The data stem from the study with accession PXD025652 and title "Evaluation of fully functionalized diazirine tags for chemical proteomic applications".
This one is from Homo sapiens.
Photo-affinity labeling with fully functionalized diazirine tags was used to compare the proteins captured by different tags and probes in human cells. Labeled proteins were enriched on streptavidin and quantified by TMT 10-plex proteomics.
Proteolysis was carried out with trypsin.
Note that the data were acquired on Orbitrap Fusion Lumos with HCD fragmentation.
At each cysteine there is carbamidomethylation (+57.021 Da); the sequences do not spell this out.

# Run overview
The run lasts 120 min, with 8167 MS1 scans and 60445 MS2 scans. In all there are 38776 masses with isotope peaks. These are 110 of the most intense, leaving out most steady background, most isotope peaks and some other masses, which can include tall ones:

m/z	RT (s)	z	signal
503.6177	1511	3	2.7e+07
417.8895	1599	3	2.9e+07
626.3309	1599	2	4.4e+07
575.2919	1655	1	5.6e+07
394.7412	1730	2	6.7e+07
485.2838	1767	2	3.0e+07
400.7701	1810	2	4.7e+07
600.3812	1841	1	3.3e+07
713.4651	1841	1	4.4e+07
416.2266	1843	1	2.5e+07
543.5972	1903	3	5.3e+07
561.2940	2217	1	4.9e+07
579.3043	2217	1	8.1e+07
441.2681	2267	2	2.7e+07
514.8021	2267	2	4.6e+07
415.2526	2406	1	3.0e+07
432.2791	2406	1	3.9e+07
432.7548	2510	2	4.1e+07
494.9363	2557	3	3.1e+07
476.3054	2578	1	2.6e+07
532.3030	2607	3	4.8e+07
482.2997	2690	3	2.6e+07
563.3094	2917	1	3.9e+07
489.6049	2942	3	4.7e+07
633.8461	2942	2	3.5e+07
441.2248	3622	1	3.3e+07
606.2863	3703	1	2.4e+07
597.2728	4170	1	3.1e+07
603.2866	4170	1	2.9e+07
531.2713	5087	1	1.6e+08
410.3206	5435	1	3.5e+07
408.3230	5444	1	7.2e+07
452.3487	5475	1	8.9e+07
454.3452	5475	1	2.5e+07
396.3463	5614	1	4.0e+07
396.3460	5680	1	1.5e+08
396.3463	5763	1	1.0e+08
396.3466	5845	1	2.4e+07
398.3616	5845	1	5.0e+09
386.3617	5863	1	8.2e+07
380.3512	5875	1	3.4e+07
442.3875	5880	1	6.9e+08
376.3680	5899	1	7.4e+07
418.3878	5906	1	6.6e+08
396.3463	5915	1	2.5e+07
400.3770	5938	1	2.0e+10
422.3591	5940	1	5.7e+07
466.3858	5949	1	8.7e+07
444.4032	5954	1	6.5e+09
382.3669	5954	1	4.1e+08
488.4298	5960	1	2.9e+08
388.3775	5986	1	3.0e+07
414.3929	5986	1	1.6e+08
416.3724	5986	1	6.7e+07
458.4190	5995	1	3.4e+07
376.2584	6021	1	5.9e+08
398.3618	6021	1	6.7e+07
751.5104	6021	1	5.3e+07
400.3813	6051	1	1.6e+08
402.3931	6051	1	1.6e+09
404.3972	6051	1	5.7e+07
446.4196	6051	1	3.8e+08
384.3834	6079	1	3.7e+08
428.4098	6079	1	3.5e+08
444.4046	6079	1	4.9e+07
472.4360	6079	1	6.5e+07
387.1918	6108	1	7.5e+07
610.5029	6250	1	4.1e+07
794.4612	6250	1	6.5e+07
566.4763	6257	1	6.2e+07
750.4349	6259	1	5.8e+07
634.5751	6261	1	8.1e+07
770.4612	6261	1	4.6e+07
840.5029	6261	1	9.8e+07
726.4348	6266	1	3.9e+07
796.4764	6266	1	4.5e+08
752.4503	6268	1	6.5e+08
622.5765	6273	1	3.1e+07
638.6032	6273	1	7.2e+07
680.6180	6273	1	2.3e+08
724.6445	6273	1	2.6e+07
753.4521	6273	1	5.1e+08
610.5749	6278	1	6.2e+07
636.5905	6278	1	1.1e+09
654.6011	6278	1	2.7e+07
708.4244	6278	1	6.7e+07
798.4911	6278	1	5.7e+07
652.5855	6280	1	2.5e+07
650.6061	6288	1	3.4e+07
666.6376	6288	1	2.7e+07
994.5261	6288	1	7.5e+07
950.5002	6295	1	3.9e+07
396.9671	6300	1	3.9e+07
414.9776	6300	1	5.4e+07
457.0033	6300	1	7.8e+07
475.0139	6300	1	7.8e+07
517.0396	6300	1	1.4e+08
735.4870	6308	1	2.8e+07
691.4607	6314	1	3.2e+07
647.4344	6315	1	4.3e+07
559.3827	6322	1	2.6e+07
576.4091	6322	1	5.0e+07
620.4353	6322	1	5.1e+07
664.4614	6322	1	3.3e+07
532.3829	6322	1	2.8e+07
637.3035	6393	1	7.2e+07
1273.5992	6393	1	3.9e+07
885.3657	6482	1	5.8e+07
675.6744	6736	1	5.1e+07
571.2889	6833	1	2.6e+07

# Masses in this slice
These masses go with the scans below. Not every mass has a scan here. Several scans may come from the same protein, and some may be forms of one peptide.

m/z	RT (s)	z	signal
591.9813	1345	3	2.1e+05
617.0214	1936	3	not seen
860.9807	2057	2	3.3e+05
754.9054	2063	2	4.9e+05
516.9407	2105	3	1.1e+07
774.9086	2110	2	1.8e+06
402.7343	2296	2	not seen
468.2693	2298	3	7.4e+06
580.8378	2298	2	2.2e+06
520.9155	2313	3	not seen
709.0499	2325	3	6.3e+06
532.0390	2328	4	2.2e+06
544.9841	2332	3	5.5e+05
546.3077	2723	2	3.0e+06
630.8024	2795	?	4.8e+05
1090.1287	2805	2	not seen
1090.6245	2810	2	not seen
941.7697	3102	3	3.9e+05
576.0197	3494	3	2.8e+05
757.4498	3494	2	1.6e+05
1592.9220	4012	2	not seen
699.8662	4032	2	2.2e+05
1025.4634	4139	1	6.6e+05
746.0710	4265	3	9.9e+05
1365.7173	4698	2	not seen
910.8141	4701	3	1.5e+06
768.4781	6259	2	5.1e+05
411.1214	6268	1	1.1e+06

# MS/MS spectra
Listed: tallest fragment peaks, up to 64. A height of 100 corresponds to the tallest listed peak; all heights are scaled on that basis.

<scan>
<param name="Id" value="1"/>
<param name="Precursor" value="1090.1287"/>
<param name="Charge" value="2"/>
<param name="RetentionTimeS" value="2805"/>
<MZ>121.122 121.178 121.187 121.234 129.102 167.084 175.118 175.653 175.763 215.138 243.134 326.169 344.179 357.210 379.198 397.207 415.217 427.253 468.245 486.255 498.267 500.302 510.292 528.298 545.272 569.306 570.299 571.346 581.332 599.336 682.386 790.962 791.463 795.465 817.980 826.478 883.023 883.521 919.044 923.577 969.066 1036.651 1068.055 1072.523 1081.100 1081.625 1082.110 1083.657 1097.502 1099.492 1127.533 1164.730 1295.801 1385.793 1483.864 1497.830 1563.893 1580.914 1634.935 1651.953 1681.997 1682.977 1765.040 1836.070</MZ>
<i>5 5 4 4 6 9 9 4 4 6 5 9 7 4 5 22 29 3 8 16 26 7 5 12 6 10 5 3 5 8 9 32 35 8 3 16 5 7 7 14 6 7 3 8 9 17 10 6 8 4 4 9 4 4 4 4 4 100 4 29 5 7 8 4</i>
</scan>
Top candidate: EITALAPSTMKIKIIAPPER [0.99]
Explained peaks:
y1 +R	175.118
y4 +PPE	498.267
y5 +A	569.306
y6 +I	682.386
y7 +I	795.465
y8 +K	923.577
y9 +I	1036.651
y10 +K	1164.730
y11 +M	1295.801
y13 +ST	1483.864
y14 +P	1580.914
y14^2+	790.962
y15 +A	1651.953
y15^2+	826.478
y16 +L	1765.040
y16^2+	883.023
y17 +A	1836.070
y18^2+ +T	969.066
b2 +EI	243.134
b3 +T	344.179
b4 +A	415.217
b5 +L	528.298
b6 +A	599.336
b16	1681.997
y14-NH3	1563.893
y15-NH3	1634.935
y15-NH3^2+	817.980
b3-H2O	326.169
b4-H2O	397.207
b5-H2O	510.292
b6-H2O	581.332
a2	215.138
a6	571.346
precursor-NH3^2+	1081.625
int TALA	357.210
int PSTMK	545.272
y14^2+ isotope	791.463
y16^2+ isotope	883.521

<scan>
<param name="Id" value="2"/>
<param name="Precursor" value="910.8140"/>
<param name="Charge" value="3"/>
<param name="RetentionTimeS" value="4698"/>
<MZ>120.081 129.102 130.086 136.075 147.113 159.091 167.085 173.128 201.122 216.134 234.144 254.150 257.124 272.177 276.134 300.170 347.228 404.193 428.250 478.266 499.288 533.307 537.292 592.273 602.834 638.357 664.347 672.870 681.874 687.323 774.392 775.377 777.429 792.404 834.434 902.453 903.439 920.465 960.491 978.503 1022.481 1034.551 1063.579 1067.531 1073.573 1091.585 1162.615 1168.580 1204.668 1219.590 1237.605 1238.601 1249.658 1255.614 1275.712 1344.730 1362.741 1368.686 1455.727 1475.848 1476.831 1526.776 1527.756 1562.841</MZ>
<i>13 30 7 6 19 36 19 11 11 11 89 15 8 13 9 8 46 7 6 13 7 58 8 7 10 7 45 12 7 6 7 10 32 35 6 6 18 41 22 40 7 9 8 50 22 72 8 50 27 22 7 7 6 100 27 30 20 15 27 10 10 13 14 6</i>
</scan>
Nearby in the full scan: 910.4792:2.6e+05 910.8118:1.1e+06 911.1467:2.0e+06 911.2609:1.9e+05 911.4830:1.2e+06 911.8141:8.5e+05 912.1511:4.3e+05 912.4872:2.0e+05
Top candidate: KYSVWIGGSILASLSTFQQMWISK [0.99]
Explained peaks:
y1 +K	147.113
y2 +S	234.144
y3 +I	347.228
y4 +W	533.307
y6 +QM	792.404
y7 +Q	920.465
y8 +F	1067.531
y9 +T	1168.580
y10 +S	1255.614
y11 +L	1368.686
y12 +S	1455.727
y13 +A	1526.776
b4	478.266
b5 +W	664.347
b6 +I	777.429
b9 +GGS	978.503
b10 +I	1091.585
b11 +L	1204.668
b11^2+	602.834
b12 +A	1275.712
b12^2+	638.357
b13 +S	1362.741
b13^2+	681.874
b15 +LS	1562.841
y1-H2O	129.102
y1-NH3	130.086
y2-H2O	216.134
y6-H2O	774.392
y6-NH3	775.377
y7-H2O	902.453
y7-NH3	903.439
y10-H2O	1237.605
b9-H2O	960.491
b10-H2O	1073.573
b10-H2O^2+	537.292
b13-H2O	1344.730
b13-H2O^2+	672.870
int SI-CO	173.128
int SI	201.122
int QQ	257.124
int WI-CO	272.177
int FQ	276.134
int WI	300.170
int FQQ	404.193
immonium F	120.081
immonium Y	136.075
immonium W	159.091
y10-H2O isotope	1238.601

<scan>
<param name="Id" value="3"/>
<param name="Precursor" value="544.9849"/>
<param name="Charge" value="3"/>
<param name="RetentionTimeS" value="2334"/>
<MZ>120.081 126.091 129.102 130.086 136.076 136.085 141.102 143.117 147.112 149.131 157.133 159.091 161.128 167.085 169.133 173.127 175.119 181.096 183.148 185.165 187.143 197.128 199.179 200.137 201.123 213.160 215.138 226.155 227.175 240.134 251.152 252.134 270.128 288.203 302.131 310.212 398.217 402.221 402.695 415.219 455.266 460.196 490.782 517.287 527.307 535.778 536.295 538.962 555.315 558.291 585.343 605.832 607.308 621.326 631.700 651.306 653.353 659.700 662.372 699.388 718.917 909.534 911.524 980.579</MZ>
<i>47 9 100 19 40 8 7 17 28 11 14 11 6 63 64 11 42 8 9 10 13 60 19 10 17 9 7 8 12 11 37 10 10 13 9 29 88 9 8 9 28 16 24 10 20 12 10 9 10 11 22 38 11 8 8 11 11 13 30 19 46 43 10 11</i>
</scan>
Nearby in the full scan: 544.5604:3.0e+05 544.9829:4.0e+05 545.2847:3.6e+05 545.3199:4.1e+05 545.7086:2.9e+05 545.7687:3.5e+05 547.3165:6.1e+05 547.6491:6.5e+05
Top candidate: PVLLTEAPLNPKANR [0.99]
Explained peaks:
y1 +R	175.119
y5	585.343
y6 +N	699.388
y8 +PL	909.534
y8^2+	455.266
y9 +A	980.579
y9^2+	490.782
y10^2+ +E	555.315
y11^2+ +T	605.832
y12^2+ +L	662.372
y13^2+ +L	718.917
b2 +PV	197.128
b3 +L	310.212
a2	169.133
int LTEA	415.219

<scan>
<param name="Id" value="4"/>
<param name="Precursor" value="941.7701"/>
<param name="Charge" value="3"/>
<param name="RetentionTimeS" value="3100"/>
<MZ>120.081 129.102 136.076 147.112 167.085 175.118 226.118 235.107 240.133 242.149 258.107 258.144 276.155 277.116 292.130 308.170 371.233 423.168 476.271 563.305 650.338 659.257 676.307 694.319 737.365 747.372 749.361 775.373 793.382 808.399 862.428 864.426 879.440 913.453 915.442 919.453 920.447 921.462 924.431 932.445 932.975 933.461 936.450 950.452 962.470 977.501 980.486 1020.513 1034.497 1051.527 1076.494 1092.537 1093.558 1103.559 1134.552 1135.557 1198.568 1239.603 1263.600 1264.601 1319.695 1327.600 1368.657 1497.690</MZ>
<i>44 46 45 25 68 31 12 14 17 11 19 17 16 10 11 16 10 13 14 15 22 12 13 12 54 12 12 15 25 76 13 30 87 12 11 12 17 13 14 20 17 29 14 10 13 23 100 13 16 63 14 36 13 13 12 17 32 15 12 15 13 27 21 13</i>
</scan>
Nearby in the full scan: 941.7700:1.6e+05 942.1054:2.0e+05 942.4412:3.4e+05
Top candidate: EKLCYVALDFEQEM[+15.9949]ATAASSSSLEK [0.99]
Explained peaks:
y1 +K	147.112
y2 +E	276.155
y4 +SL	476.271
y5 +S	563.305
y6 +S	650.338
y7 +S	737.365
y8 +A	808.399
y9 +A	879.440
y10 +T	980.486
y11 +A	1051.527
y12 +M[+15.9949]	1198.568
y13 +E	1327.600
b2 +EK	258.144
b3 +L	371.233
b5 +CY	694.319
b6 +V	793.382
b7 +A	864.426
b8 +L	977.501
b9 +D	1092.537
b10 +F	1239.603
b11 +E	1368.657
y1-H2O	129.102
y10-H2O	962.470
y11-NH3	1034.497
y13-CH4SO	1263.600
b2-H2O	240.133
b5-H2O	676.307
b6-H2O	775.373
int EQ	258.107
int FE	277.116
int CYV	423.168
immonium F	120.081
immonium Y	136.076
y13-CH4SO isotope	1264.601

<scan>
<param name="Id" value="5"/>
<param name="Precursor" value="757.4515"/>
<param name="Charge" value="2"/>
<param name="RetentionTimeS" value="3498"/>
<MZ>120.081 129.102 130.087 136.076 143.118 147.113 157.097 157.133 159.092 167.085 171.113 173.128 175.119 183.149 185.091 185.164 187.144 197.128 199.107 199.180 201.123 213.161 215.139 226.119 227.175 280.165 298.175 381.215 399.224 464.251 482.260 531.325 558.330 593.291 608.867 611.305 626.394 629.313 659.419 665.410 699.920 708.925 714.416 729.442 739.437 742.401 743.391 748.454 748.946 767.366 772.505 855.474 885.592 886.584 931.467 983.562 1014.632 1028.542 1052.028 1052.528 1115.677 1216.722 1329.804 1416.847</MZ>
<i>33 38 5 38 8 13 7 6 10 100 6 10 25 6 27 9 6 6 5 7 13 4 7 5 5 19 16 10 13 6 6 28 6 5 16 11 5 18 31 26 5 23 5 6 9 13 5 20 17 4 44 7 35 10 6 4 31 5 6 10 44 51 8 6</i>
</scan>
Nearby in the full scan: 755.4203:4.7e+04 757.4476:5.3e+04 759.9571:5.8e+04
Top candidate: PSITTEILKSVVAR [0.99]
Explained peaks:
y1 +R	175.119
y5	531.325
y6 +K	659.419
y7 +L	772.505
y8 +I	885.592
y9 +E	1014.632
y10 +T	1115.677
y11 +T	1216.722
y11^2+	608.867
y12 +I	1329.804
y12^2+	665.410
y13 +S	1416.847
y13^2+	708.925
b2 +PS	185.091
b3 +I	298.175
b4 +T	399.224
b6 +TE	629.313
b7 +I	742.401
b8 +L	855.474
b9 +K	983.562
y13-H2O^2+	699.920
b3-H2O	280.165
b4-H2O	381.215
b5-H2O	482.260
b6-H2O	611.305
a2	157.097
precursor-H2O^2+	748.454
precursor-NH3^2+	748.946
int VA-CO	143.118
int VA	171.113
int SI-CO	173.128
int IT-CO	187.144
int IT-H2O	197.128
int IL-CO	199.180
int SI	201.123
int IT	215.139
int IL	227.175

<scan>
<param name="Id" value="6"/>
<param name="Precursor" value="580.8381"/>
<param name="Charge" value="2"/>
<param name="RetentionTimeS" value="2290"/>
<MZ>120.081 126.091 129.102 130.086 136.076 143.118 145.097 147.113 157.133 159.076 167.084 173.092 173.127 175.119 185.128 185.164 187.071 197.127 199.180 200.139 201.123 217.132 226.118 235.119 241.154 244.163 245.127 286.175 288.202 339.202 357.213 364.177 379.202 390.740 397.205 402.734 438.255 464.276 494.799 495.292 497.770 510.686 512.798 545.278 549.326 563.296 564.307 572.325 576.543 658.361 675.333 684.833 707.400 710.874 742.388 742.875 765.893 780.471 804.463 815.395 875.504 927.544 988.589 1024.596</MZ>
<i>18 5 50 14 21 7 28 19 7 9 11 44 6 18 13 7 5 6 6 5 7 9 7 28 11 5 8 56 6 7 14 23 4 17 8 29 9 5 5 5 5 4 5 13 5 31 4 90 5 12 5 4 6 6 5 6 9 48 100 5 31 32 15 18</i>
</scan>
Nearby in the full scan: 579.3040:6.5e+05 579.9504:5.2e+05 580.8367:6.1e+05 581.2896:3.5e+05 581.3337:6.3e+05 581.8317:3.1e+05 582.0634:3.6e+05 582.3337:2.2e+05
Top candidate: TALAPSTMKIK [0.99]
Explained peaks:
y1 +K	147.113
y6	707.400
y7 +P	804.463
y7^2+	402.734
y8 +A	875.504
y8^2+	438.255
y9 +L	988.589
y9^2+	494.799
b2 +TA	173.092
b3 +L	286.175
b4 +A	357.213
y1-H2O	129.102
y1-NH3	130.086
b4-H2O	339.202
a2	145.097
precursor-NH3^2+	572.325
int AL-CO	157.133
int AL	185.128
int PSTMK	545.278
int PSTMKI	658.361

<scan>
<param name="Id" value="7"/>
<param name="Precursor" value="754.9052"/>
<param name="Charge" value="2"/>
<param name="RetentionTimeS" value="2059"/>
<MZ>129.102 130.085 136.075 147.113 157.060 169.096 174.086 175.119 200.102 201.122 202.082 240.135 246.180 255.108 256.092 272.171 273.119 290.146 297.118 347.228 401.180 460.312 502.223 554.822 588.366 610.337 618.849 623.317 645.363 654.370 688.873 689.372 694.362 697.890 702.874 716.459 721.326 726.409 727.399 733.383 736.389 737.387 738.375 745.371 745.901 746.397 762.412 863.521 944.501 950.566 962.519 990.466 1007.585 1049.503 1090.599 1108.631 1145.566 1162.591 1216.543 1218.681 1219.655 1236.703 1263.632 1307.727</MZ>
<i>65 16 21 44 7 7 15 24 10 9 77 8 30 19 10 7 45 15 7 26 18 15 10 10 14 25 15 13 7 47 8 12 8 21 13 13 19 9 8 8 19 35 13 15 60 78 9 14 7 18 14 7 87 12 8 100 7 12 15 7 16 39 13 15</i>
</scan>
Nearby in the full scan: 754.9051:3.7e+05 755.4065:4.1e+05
Top candidate: NSAQTGSFKQLTVK [0.99]
Explained peaks:
y1 +K	147.113
y2 +V	246.180
y3 +T	347.228
y4 +L	460.312
y5 +Q	588.366
y6 +K	716.459
y7 +F	863.521
y8 +S	950.566
y9 +G	1007.585
y10 +T	1108.631
y10^2+	554.822
y11 +Q	1236.703
y11^2+	618.849
y12 +A	1307.727
y12^2+	654.370
y13^2+ +S	697.890
b2 +NS	202.082
b3 +A	273.119
b4 +Q	401.180
b5 +T	502.223
b10	1049.503
b11 +L	1162.591
b12 +T	1263.632
y1-H2O	129.102
y1-NH3	130.085
y11-H2O	1218.681
y11-NH3	1219.655
y11-NH3^2+	610.337
y12-H2O^2+	645.363
y13-H2O^2+	688.873
y13-NH3^2+	689.372
b3-H2O	255.108
b3-NH3	256.092
b11-NH3	1145.566
b12-H2O^2+	623.317
a2	174.086
precursor-H2O^2+	745.901
precursor-NH3^2+	746.397
int AQ	200.102
int TV	201.122

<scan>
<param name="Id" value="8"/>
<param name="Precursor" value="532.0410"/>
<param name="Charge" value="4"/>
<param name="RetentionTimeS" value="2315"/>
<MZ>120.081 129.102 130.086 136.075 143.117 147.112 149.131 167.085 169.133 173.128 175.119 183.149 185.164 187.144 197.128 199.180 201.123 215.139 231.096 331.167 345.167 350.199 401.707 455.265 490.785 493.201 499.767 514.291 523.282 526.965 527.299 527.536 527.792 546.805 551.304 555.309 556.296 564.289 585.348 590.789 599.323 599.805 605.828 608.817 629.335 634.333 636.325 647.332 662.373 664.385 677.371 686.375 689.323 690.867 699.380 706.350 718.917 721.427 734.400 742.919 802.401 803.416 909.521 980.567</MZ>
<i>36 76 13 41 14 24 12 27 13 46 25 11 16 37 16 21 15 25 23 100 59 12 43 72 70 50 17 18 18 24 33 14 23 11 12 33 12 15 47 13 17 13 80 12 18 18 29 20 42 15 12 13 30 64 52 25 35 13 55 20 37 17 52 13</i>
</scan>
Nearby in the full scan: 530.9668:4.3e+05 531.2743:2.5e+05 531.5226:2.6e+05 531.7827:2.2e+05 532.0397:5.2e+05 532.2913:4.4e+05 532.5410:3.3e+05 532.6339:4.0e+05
Against scan 3, the neutral mass is about 492.20 Da heavier. Recurring here: scan 3's y8, y8^2+, y9, y9^2+, y10^2+, y11^2+, y12^2+ and y13^2+. Shifted by that mass: that scan's b2 to 689.323 (b6 here), b3 to 802.401 (b7 here).
Top candidate: PEEHPVLLTEAPLNPKANR [0.99]
Explained peaks:
y1 +R	175.119
y5	585.348
y6 +N	699.380
y6^2+	350.199
y8 +PL	909.521
y8^2+	455.265
y9 +A	980.567
y9^2+	490.785
y10^2+ +E	555.309
y11^2+ +T	605.828
y12^2+ +L	662.373
y13^2+ +L	718.917
b4	493.201
b6 +PV	689.323
b6^2+	345.167
b7 +L	802.401
b7^2+	401.707
b11^2+	608.817
b9-H2O^2+	499.767
b10-H2O^2+	564.289
b11-H2O^2+	599.805
precursor-H2O^4+	527.536
precursor-NH3^4+	527.792
int PV-CO	169.133
int LT-CO	187.144
int PV	197.128
int LT	215.139
int TE	231.096

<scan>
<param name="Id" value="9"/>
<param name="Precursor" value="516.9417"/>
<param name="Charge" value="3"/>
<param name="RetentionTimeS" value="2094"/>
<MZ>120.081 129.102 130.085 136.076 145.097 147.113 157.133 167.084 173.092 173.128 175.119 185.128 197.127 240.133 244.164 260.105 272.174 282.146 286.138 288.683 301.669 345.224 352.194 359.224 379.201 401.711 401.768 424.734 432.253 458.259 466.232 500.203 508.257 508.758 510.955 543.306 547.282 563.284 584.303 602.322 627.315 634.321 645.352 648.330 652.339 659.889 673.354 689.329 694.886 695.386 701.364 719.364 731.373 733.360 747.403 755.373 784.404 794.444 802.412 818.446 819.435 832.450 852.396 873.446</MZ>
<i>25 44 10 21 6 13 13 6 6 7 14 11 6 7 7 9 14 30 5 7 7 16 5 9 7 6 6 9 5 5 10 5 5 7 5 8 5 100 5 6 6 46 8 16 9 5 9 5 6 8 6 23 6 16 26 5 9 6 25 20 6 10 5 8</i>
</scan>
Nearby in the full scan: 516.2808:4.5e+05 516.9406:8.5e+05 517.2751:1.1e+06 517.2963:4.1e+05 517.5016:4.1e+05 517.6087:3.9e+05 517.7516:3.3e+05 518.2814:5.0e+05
Top candidate: MQKEITALAPSTMK [0.99]
Explained peaks:
y1 +K	147.113
y3 +TM	379.201
y4 +S	466.232
y5 +P	563.284
y5^2+	282.146
y6 +A	634.321
y7 +L	747.403
y8 +A	818.446
y12^2+	645.352
b2 +MQ	260.105
b6	731.373
b7 +A	802.412
b7^2+	401.711
b8^2+ +L	458.259
y1-H2O	129.102
y1-NH3	130.085
b7-H2O	784.404
int TA-CO	145.097
int AL-CO	157.133
int TA	173.092
int AL	185.128
int PST	286.138

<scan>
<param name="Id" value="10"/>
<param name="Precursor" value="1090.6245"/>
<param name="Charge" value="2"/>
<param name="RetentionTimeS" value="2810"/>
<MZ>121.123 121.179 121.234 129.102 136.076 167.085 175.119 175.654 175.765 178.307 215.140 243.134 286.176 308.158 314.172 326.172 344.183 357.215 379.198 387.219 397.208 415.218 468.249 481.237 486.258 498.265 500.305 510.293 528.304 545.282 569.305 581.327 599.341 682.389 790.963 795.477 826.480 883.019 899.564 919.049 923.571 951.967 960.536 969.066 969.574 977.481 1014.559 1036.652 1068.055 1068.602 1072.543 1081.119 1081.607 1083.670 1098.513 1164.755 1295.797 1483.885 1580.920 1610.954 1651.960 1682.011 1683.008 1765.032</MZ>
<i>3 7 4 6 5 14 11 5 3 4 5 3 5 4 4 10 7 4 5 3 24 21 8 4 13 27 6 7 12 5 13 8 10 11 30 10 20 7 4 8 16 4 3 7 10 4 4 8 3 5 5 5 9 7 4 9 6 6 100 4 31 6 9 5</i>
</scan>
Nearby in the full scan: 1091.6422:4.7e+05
Top candidate: EITALAPSTMKIKIIAPPER isolated at M+1 [0.99]
Explained peaks:
y1 +R	175.119
y4 +PPE	498.265
y5 +A	569.305
y6 +I	682.389
y7 +I	795.477
y8 +K	923.571
y9 +I	1036.652
y10 +K	1164.755
y11 +M	1295.797
y13 +ST	1483.885
y14 +P	1580.920
y14^2+	790.963
y15 +A	1651.960
y15^2+	826.480
y16 +L	1765.032
y16^2+	883.019
y18^2+ +TA	969.066
b2 +EI	243.134
b3 +T	344.183
b4 +A	415.218
b5 +L	528.304
b6 +A	599.341
b15	1610.954
b16 +A	1682.011
y4-NH3	481.237
b3-H2O	326.172
b4-H2O	397.208
b5-H2O	510.293
b6-H2O	581.327
a2	215.140
a5	500.305
precursor-H2O^2+	1081.119
precursor-NH3^2+	1081.607
int ITA	286.176
int TALA	357.215
y18^2+ isotope	969.574
b16 isotope	1683.008

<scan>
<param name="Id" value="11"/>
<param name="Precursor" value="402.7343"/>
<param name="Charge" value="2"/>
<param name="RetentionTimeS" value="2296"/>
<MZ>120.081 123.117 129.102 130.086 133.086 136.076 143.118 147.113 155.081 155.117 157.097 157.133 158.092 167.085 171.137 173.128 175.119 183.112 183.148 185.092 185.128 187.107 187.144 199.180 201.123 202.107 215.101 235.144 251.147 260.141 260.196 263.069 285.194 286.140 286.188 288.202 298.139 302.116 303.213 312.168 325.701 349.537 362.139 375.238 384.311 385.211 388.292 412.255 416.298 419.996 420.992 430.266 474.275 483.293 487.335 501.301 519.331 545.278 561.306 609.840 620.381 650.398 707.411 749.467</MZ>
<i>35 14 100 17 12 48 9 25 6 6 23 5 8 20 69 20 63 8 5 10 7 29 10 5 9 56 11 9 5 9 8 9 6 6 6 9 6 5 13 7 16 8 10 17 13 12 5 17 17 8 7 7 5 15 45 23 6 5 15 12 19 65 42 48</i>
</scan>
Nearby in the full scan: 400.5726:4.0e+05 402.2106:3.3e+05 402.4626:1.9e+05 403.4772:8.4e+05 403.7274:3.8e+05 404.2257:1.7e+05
Top candidate: PSTMKIK [0.80] / PSTMKLK [0.10]
Explained peaks, assuming the first:
y1 +K	147.113
y2 +I	260.196
y3 +K	388.292
y4 +M	519.331
y5 +T	620.381
y6 +S	707.411
b2 +PS	185.092
b3 +T	286.140
b5 +MK	545.278
y1-H2O	129.102
y1-NH3	130.086
a2	157.097

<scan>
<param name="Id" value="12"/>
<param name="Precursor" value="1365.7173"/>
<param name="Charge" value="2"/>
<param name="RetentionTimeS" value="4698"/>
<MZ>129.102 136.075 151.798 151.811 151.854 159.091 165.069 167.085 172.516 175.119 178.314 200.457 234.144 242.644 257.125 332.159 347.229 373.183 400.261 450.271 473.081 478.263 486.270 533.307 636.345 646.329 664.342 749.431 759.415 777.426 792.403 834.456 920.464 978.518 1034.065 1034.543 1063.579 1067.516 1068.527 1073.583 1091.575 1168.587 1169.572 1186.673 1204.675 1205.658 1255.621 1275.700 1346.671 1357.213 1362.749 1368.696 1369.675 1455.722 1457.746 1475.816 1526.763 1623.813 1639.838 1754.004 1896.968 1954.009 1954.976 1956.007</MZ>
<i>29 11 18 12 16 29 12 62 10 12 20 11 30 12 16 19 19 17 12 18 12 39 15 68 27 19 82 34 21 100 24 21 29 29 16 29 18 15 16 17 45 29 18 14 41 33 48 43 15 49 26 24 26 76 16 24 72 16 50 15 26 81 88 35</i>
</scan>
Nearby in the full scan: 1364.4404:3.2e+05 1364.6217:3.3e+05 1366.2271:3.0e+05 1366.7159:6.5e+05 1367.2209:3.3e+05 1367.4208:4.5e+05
Same neutral mass as scan 2, at another charge and at about the same time. The peaks in common include that scan's y6, y7, y8, y9, y10, y11, y12 and y13.
Top candidate: KYSVWIGGSILASLSTFQQMWISK [0.99]
Explained peaks:
y2 +SK	234.144
y3 +I	347.229
y4 +W	533.307
y6 +QM	792.403
y7 +Q	920.464
y8 +F	1067.516
y9 +T	1168.587
y10 +S	1255.621
y11 +L	1368.696
y12 +S	1455.722
y13 +A	1526.763
y14 +L	1639.838
y17 +GSI	1896.968
y18 +G	1954.009
b4	478.263
b5 +W	664.342
b6 +I	777.426
b7 +G	834.456
b9 +GS	978.518
b10 +I	1091.575
b11 +L	1204.675
b12 +A	1275.700
b13 +S	1362.749
b14 +L	1475.816
b19^2+	1034.065
y1-H2O	129.102
b5-H2O	646.329
b6-H2O	759.415
b10-H2O	1073.583
b11-H2O	1186.673
a4	450.271
a5	636.345
a6	749.431
precursor-NH3^2+	1357.213
int QQ	257.125
int SVW	373.183
int SVWI	486.270
immonium Y	136.075
immonium W	159.091
y8 isotope	1068.527

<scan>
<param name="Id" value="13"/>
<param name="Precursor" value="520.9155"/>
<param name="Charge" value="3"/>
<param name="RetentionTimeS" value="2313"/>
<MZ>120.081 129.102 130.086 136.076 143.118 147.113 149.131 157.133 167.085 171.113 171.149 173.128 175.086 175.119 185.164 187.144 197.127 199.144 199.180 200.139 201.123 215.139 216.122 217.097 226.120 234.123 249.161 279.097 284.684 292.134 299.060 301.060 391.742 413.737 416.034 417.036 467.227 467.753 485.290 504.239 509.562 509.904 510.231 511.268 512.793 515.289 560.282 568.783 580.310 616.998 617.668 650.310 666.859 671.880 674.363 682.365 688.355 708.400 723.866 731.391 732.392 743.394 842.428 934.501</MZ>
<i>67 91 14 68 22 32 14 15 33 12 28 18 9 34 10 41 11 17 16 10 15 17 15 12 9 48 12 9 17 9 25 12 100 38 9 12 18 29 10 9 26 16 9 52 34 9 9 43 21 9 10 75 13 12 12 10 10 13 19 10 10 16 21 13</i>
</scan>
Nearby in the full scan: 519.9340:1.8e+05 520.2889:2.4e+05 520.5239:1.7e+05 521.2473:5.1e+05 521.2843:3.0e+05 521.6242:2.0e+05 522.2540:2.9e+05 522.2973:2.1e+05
Top candidate: NFYDSPEKIYER [0.99]
Explained peaks:
y1 +R	175.119
y3 +YE	467.227
y4 +I	580.310
y5 +K	708.400
y7 +PE	934.501
y7^2+	467.753
y8^2+ +S	511.268
y9^2+ +D	568.783
y10^2+ +Y	650.310
a2	234.123
immonium F	120.081
immonium Y	136.076

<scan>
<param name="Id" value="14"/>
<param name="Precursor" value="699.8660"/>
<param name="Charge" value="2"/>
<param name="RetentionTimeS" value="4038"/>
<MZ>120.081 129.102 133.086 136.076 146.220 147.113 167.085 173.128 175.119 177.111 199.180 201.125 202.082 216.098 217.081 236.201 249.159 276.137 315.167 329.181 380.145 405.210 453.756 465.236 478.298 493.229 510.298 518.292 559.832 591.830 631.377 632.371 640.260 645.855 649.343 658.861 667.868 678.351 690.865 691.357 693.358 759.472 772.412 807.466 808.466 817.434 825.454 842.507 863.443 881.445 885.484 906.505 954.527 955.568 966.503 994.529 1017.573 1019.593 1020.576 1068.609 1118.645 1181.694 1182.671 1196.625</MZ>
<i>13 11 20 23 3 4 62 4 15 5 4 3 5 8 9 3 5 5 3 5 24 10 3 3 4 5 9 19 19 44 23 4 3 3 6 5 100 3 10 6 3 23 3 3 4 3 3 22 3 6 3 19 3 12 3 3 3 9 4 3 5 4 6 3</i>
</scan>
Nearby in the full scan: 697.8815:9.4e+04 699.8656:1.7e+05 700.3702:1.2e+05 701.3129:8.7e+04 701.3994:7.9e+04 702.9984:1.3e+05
Top candidate: TDYLM[+15.9949]KILTER [0.99]
Explained peaks:
y1 +R	175.119
y3 +TE	405.210
y4 +L	518.292
y5 +I	631.377
y6 +K	759.472
y7 +M[+15.9949]	906.505
y7^2+	453.756
y8 +L	1019.593
y8^2+	510.298
y9^2+ +Y	591.830
y10^2+ +D	649.343
b2 +TD	217.081
b3 +Y	380.145
b4 +L	493.229
b5 +M[+15.9949]	640.260
b7 +KI	881.445
b8 +L	994.529
y7-CH4SO	842.507
y8-CH4SO^2+	478.298
y9-CH4SO^2+	559.832
a4	465.236
precursor-CH4SO^2+	667.868
precursor-H2O^2+	690.865
precursor-NH3^2+	691.357
int M[+15.9949]K	276.137
immonium Y	136.076

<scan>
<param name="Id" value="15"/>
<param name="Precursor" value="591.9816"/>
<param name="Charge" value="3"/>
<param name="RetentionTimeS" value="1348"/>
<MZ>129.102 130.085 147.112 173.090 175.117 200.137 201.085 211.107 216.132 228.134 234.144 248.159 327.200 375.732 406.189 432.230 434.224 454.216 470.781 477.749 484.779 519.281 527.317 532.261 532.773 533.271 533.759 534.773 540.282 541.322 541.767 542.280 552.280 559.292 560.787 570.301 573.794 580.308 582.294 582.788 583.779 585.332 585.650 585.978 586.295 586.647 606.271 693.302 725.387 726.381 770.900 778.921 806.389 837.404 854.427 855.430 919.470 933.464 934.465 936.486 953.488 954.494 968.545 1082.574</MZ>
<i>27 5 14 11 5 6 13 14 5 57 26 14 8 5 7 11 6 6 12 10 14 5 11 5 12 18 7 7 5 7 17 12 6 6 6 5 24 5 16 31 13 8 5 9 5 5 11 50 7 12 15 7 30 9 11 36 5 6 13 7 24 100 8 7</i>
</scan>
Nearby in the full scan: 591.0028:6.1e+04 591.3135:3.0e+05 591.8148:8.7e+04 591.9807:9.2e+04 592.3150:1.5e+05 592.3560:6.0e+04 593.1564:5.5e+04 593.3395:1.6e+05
Top candidate: AEQQKKAAIISAEGDSK [0.99]
Explained peaks:
y1 +K	147.112
y2 +S	234.144
y4 +GD	406.189
y6 +AE	606.271
y7 +S	693.302
y8 +I	806.389
y9 +I	919.470
b2 +AE	201.085
b9	968.545
b9^2+	484.779
b10^2+ +I	541.322
b15^2+	770.900
y1-H2O	129.102
y1-NH3	130.085
y2-H2O	216.132
y15-NH3^2+	778.921
a2	173.090
precursor-H2O^3+	585.978
Another precursor seems to contribute: VQVEYKGETK (2+, m/z 590.81): b2 228.134, y2 248.159, b3 327.200, y4 434.224, y7 854.427, b8 933.464, y8 953.488

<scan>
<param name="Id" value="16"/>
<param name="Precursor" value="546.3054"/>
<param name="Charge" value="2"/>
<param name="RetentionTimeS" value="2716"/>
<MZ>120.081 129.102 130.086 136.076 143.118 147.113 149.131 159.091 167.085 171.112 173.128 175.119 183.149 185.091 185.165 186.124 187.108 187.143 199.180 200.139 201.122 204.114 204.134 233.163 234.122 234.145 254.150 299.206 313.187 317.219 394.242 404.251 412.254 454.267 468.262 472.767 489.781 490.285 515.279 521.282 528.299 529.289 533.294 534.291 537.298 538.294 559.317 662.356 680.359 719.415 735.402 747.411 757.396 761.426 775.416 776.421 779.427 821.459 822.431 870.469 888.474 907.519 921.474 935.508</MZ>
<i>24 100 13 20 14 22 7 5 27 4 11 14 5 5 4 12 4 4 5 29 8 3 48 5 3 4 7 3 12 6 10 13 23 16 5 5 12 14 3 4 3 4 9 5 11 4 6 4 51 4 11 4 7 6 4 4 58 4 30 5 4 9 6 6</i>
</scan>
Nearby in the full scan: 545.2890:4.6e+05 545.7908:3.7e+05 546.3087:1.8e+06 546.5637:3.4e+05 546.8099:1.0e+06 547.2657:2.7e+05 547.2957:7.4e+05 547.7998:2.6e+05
Top candidate: [+42.0106]-AAKVFESIGK [0.99]
Explained peaks:
y1 +K	147.113
y2 +G	204.134
y3 +I	317.219
y4 +S	404.251
y5 +E	533.294
y6 +F	680.359
y7 +V	779.427
y8 +K	907.519
y8^2+	454.267
y9^2+ +A	489.781
b2 +[+42.0106]-AA	185.091
b3 +K	313.187
b4 +V	412.254
b5 +F	559.317
b8 +ESI	888.474
y1-H2O	129.102
y1-NH3	130.086
y2-H2O	186.124
y2-NH3	187.108
y3-H2O	299.206
y5-H2O	515.279
y6-H2O	662.356
y7-H2O	761.426
b2-H2O	167.085
b4-H2O	394.242
b7-H2O	757.396
b8-H2O	870.469
precursor-H2O^2+	537.298
int IG-CO	143.118
int IG	171.112
int SI-CO	173.128
int AK	200.139
int SI	201.122
immonium F	120.081
y9^2+ isotope	490.285

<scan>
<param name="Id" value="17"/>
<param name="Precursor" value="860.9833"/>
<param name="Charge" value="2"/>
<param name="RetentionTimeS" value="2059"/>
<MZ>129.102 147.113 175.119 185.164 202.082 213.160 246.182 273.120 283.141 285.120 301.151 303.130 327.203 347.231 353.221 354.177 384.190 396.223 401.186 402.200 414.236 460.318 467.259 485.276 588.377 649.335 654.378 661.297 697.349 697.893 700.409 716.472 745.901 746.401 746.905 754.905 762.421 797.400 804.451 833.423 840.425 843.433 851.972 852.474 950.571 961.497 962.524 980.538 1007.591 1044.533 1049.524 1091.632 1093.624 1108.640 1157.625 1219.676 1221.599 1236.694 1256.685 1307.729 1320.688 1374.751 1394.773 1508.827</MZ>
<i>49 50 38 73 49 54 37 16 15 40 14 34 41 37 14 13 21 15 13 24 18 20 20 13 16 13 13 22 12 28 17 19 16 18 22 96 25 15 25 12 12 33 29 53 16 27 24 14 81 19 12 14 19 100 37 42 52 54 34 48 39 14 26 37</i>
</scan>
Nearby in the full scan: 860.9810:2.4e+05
Compared with scan 7, this peptide measures about 212.16 Da heavier. Recurring here: that scan's y6, y8, y9, y10, y11, y12, y12^2+ and y13^2+. Shifted by that mass: scan 7's b2 to 414.236 (b4 here), b3 to 485.276 (b5 here), b11 to 1374.751 (b13 here).
Top candidate: IVNSAQTGSFKQLTVK [0.99]
Explained peaks:
y1 +K	147.113
y2 +V	246.182
y3 +T	347.231
y4 +L	460.318
y5 +Q	588.377
y6 +K	716.472
y8 +SF	950.571
y9 +G	1007.591
y10 +T	1108.640
y11 +Q	1236.694
y12 +A	1307.729
y12^2+	654.378
y13 +S	1394.773
y13^2+	697.893
y14 +N	1508.827
y14^2+	754.905
y15^2+ +V	804.451
b2 +IV	213.160
b3 +N	327.203
b4 +S	414.236
b5 +A	485.276
b13	1374.751
y1-H2O	129.102
y11-NH3	1219.676
y14-H2O^2+	745.901
y14-NH3^2+	746.401
b4-H2O	396.223
b5-H2O	467.259
b7-NH3	697.349
b9-H2O	840.425
a2	185.164
precursor-H2O^2+	851.972
precursor-NH3^2+	852.474
int NS	202.082
int NSA	273.120
int VNS-H2O	283.141
int VNS	301.151
y14-NH3^2+ isotope	746.905

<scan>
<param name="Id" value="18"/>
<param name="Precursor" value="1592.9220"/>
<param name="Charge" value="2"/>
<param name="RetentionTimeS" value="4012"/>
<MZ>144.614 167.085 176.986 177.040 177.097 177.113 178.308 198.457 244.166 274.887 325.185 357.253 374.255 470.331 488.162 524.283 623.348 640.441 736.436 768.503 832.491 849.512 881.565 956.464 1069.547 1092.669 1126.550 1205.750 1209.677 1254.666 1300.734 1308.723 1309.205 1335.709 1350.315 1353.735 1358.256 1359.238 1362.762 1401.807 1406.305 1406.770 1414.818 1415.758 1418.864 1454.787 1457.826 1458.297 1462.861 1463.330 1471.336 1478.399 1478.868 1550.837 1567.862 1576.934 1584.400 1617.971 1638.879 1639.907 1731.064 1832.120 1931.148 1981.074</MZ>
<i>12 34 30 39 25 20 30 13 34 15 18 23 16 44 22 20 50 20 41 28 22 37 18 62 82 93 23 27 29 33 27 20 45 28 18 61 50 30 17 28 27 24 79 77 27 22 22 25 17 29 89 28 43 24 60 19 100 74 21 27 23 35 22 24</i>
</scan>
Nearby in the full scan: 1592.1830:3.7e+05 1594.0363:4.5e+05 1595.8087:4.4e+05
Top candidate: NDEELNKLLGKVTIAQGGVLPNIQAVLLPK [0.99]
Explained peaks:
y2 +PK	244.166
y3 +L	357.253
y4 +L	470.331
y6 +AV	640.441
y7 +Q	768.503
y8 +I	881.565
y10 +PN	1092.669
y11 +L	1205.750
y14 +GGV	1418.864
y16 +AQ	1617.971
y17 +I	1731.064
y18 +T	1832.120
y19 +V	1931.148
y28^2+	1478.399
b4	488.162
b8	956.464
b9 +L	1069.547
b11 +GK	1254.666
b12 +V	1353.735
b13 +T	1454.787
b14 +I	1567.862
b15 +A	1638.879
b25^2+	1308.723
b26^2+ +V	1358.256
b27^2+ +L	1414.818
b28^2+ +L	1471.336
b12-H2O	1335.709
b14-NH3	1550.837
b27-NH3^2+	1406.305
precursor-NH3^2+	1584.400
int LPN	325.185
int PNIQA	524.283
int PNIQAV	623.348

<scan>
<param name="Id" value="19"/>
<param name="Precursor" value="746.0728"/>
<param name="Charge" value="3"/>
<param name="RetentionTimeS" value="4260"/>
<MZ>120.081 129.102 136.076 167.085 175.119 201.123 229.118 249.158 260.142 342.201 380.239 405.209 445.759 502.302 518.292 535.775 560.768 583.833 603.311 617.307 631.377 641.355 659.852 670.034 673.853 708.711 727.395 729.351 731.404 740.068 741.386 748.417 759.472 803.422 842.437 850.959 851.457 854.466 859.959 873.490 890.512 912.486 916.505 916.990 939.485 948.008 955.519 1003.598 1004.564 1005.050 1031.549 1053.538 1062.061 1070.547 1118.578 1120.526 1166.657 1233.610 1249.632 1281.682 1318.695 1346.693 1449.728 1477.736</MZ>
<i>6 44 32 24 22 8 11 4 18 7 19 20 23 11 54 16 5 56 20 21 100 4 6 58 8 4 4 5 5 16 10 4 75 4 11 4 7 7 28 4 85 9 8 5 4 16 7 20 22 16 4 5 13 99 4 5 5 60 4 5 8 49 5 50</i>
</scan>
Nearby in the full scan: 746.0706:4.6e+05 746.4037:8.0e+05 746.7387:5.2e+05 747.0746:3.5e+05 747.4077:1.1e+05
Against scan 14, the neutral mass is about 837.48 Da heavier. Shared peaks include that scan's y1, y3, y4, y5 and y6. Shifted by that mass: that scan's b5 to 1477.736 (b13 here).
Top candidate: LDLAGRDLTDYLMKILTER [0.99]
Explained peaks:
y1 +R	175.119
y3 +TE	405.209
y4 +L	518.292
y5 +I	631.377
y6 +K	759.472
y6^2+	380.239
y7 +M	890.512
y7^2+	445.759
y8 +L	1003.598
y8^2+	502.302
y9 +Y	1166.657
y9^2+	583.833
y10 +D	1281.682
y12^2+ +LT	748.417
y15^2+ +GRD	912.486
y16^2+ +A	948.008
y17^3+ +L	670.034
y18^2+ +D	1062.061
b2 +LD	229.118
b3 +L	342.201
b7	741.386
b8 +L	854.466
b9 +T	955.519
b10 +D	1070.547
b10^2+	535.775
b11 +Y	1233.610
b11^2+	617.307
b12 +L	1346.693
b12^2+	673.853
b13 +M	1477.736
b14^2+ +K	803.422
b15^2+ +I	859.959
b16^2+ +L	916.505
b18^2+ +TE	1031.549
y7-NH3	873.490
y16-NH3^2+	939.485
b15-H2O^2+	850.959
a2	201.123
a12	1318.695
precursor-H2O^3+	740.068
int MK	260.142
immonium Y	136.076
b15-H2O^2+ isotope	851.457

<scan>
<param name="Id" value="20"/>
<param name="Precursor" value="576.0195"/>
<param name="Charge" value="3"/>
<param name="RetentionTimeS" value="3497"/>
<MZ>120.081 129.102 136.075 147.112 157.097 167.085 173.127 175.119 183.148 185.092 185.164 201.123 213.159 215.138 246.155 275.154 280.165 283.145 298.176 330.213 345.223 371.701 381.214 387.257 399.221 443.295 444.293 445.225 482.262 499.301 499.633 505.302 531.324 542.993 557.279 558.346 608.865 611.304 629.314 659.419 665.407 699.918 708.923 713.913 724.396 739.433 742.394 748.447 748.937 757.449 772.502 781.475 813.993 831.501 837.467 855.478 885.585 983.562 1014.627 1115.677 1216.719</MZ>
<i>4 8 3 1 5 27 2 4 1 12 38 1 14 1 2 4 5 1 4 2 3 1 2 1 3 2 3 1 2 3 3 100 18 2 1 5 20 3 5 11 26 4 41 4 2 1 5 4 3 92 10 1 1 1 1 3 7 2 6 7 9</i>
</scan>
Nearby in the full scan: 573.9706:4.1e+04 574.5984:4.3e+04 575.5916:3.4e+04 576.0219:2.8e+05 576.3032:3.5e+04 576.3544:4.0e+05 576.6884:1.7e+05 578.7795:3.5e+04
Relative to scan 5, this peptide measures about 212.15 Da heavier. The two peak together, so the shorter may have broken off the longer in the ion source. Recurring here: scan 5's y7, y8, y9, y10, y11, y11^2+, y12^2+ and y13^2+.
Top candidate: VLPSITTEILKSVVAR [0.99]
Explained peaks:
y1 +R	175.119
y2 +A	246.155
y3 +V	345.223
y4 +V	444.293
y5 +S	531.324
y6 +K	659.419
y6^2+	330.213
y7 +L	772.502
y8 +I	885.585
y8^2+	443.295
y9 +E	1014.627
y10 +T	1115.677
y10^2+	558.346
y11 +T	1216.719
y11^2+	608.865
y12^2+ +I	665.407
y13^2+ +S	708.923
y14^2+ +P	757.449
y14^3+	505.302
y15^2+ +L	813.993
y15^3+	542.993
b2 +VL	213.159
y9-NH3^2+	499.301
y13-H2O^2+	699.918
y14-H2O^2+	748.447
y14-NH3^2+	748.937
a2	185.164
int PS-CO	157.097
int SI-CO	173.127
int PS	185.092
int SI	201.123
int IT	215.138
int LPS-H2O	280.165
int LPS	298.176
int PSIT	399.221
int ITTE	445.225
int PSITTE	629.314

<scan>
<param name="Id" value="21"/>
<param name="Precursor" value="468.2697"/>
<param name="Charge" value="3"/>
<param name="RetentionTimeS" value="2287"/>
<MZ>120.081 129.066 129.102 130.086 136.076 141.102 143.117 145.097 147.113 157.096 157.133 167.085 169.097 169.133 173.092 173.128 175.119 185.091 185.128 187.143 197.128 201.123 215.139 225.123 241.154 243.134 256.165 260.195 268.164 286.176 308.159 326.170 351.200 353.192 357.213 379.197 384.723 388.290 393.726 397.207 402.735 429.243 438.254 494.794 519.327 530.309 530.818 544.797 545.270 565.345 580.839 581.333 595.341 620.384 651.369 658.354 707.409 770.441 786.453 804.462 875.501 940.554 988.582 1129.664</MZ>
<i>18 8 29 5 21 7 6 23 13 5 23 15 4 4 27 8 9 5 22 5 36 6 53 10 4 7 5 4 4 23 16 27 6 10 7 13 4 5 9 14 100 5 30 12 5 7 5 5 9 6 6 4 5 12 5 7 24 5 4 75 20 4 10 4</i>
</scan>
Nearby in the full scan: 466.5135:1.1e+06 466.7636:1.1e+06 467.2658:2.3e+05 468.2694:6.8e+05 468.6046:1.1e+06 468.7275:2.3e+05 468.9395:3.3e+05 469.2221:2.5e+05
Against scan 6, the neutral mass is about 242.13 Da heavier. The two peak together, so the shorter may have broken off the longer in the ion source. Shared peaks include that scan's y1, y6, y7, y7^2+, y8, y8^2+, y9 and y9^2+.
Top candidate: EITALAPSTMKIK [0.99]
Explained peaks:
y1 +K	147.113
y2 +I	260.195
y3 +K	388.290
y4 +M	519.327
y5 +T	620.384
y6 +S	707.409
y7 +P	804.462
y7^2+	402.735
y8 +A	875.501
y8^2+	438.254
y9 +L	988.582
y9^2+	494.794
y10^2+ +A	530.309
y11^2+ +T	580.839
b2 +EI	243.134
y1-H2O	129.102
y1-NH3	130.086
y7-H2O	786.453
y7-H2O^2+	393.726
y8-H2O^2+	429.243
b2-H2O	225.123
b3-H2O	326.170
b4-H2O	397.207
b6-H2O	581.333
a2	215.139
int AP-CO	141.102
int TA-CO	145.097
int PS-CO	157.096
int AL-CO	157.133
int AP	169.097
int TA	173.092
int PS	185.091
int AL	185.128
int ALA	256.165
int ITA-H2O	268.164
int ITA	286.176
int TALA	357.213
int PSTMK	545.270
int PSTMKI	658.354

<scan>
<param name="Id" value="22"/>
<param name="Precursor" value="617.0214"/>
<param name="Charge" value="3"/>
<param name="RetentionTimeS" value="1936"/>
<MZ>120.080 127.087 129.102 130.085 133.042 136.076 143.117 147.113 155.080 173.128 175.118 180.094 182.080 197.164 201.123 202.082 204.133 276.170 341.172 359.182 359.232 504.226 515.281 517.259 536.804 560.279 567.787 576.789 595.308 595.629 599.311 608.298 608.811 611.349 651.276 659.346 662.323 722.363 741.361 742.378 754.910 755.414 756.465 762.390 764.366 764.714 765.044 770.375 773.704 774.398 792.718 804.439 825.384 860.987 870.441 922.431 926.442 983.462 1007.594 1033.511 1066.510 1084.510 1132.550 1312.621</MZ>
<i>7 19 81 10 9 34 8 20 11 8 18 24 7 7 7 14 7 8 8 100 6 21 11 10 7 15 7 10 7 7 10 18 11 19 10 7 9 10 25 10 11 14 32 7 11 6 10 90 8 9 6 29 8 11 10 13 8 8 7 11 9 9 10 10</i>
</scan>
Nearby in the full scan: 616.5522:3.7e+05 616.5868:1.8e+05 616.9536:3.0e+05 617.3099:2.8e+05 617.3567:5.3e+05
Against scan 17, this peptide measures about 128.09 Da heavier. The peaks in common include that scan's y1, y9, y14^2+ and y15^2+.
Top candidate: KIVNSAQTGSFKQLTVK [0.90]
Explained peaks:
y1 +K	147.113
y9	1007.594
y14^2+	754.910
y15^2+ +V	804.439
y16^2+ +I	860.987
y1-H2O	129.102
y1-NH3	130.085
precursor-NH3^3+	611.349
immonium F	120.080
y14^2+ isotope	755.414

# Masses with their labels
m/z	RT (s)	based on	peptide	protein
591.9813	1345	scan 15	AEQQKKAAIISAEGDSK	PHB1
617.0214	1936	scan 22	KIVNSAQTGSFKQLTVK	ATP5MG
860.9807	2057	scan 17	IVNSAQTGSFKQLTVK	ATP5MG
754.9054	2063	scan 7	NSAQTGSFKQLTVK	ATP5MG
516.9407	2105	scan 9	MQKEITALAPSTMK	ACTG1 (or a close relative)
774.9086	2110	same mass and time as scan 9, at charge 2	MQKEITALAPSTMK	ACTG1 (or a close relative)
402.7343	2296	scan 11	PSTMKIK (I or L uncertain)	ACTG1 (or a close relative)
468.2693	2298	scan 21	EITALAPSTMKIK	ACTG1 (or a close relative)
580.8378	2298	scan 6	TALAPSTMKIK	ACTG1 (or a close relative)
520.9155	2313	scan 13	NFYDSPEKIYER	NDUFB5
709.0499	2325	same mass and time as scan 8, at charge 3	PEEHPVLLTEAPLNPKANR	ACTG1 (or a close relative)
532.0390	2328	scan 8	PEEHPVLLTEAPLNPKANR	ACTG1 (or a close relative)
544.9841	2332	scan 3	PVLLTEAPLNPKANR	ACTG1 (or a close relative)
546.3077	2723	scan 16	[+42.0106]-AAKVFESIGK	PHB1
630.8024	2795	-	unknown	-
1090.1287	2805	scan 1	EITALAPSTMKIKIIAPPER	ACTG1 (or a close relative)
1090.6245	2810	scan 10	EITALAPSTMKIKIIAPPER isolated at M+1	ACTG1 (or a close relative)
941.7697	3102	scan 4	EKLCYVALDFEQEM[+15.9949]ATAASSSSLEK	ACTG1 (or a close relative)
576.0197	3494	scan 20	VLPSITTEILKSVVAR	PHB1
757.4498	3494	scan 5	PSITTEILKSVVAR	PHB1
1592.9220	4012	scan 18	NDEELNKLLGKVTIAQGGVLPNIQAVLLPK	H2AC18 (or a close relative)
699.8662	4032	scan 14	TDYLM[+15.9949]KILTER	ACTG1 (or a close relative)
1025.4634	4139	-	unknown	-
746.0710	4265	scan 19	LDLAGRDLTDYLMKILTER	ACTG1 (or a close relative)
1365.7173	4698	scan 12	KYSVWIGGSILASLSTFQQMWISK	ACTG1 (or a close relative)
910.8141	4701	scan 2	KYSVWIGGSILASLSTFQQMWISK	ACTG1 (or a close relative)
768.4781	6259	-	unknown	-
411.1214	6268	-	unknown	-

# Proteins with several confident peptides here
- Scans 1, 2, 3, 4, 6, 8, 9, 10, 11, 12, 14, 19 and 21: 11 peptides of Actin, cytoplasmic 2 (ACTG1, P63261). These scans cover residues 98-116, 178-196, 214-238 and 313-359 of its 375 residues. Each could also come from a close relative.
- Scans 5, 15, 16 and 20: 4 peptides of Prohibitin 1 (PHB1, P35232). These scans cover residues 2-11, 118-133 and 203-219 of its 272 residues.
- Scans 7, 17 and 22: 3 peptides of ATP synthase F(0) complex subunit g, mitochondrial (ATP5MG, O75964). These scans cover residues 55-71 of its 103 residues.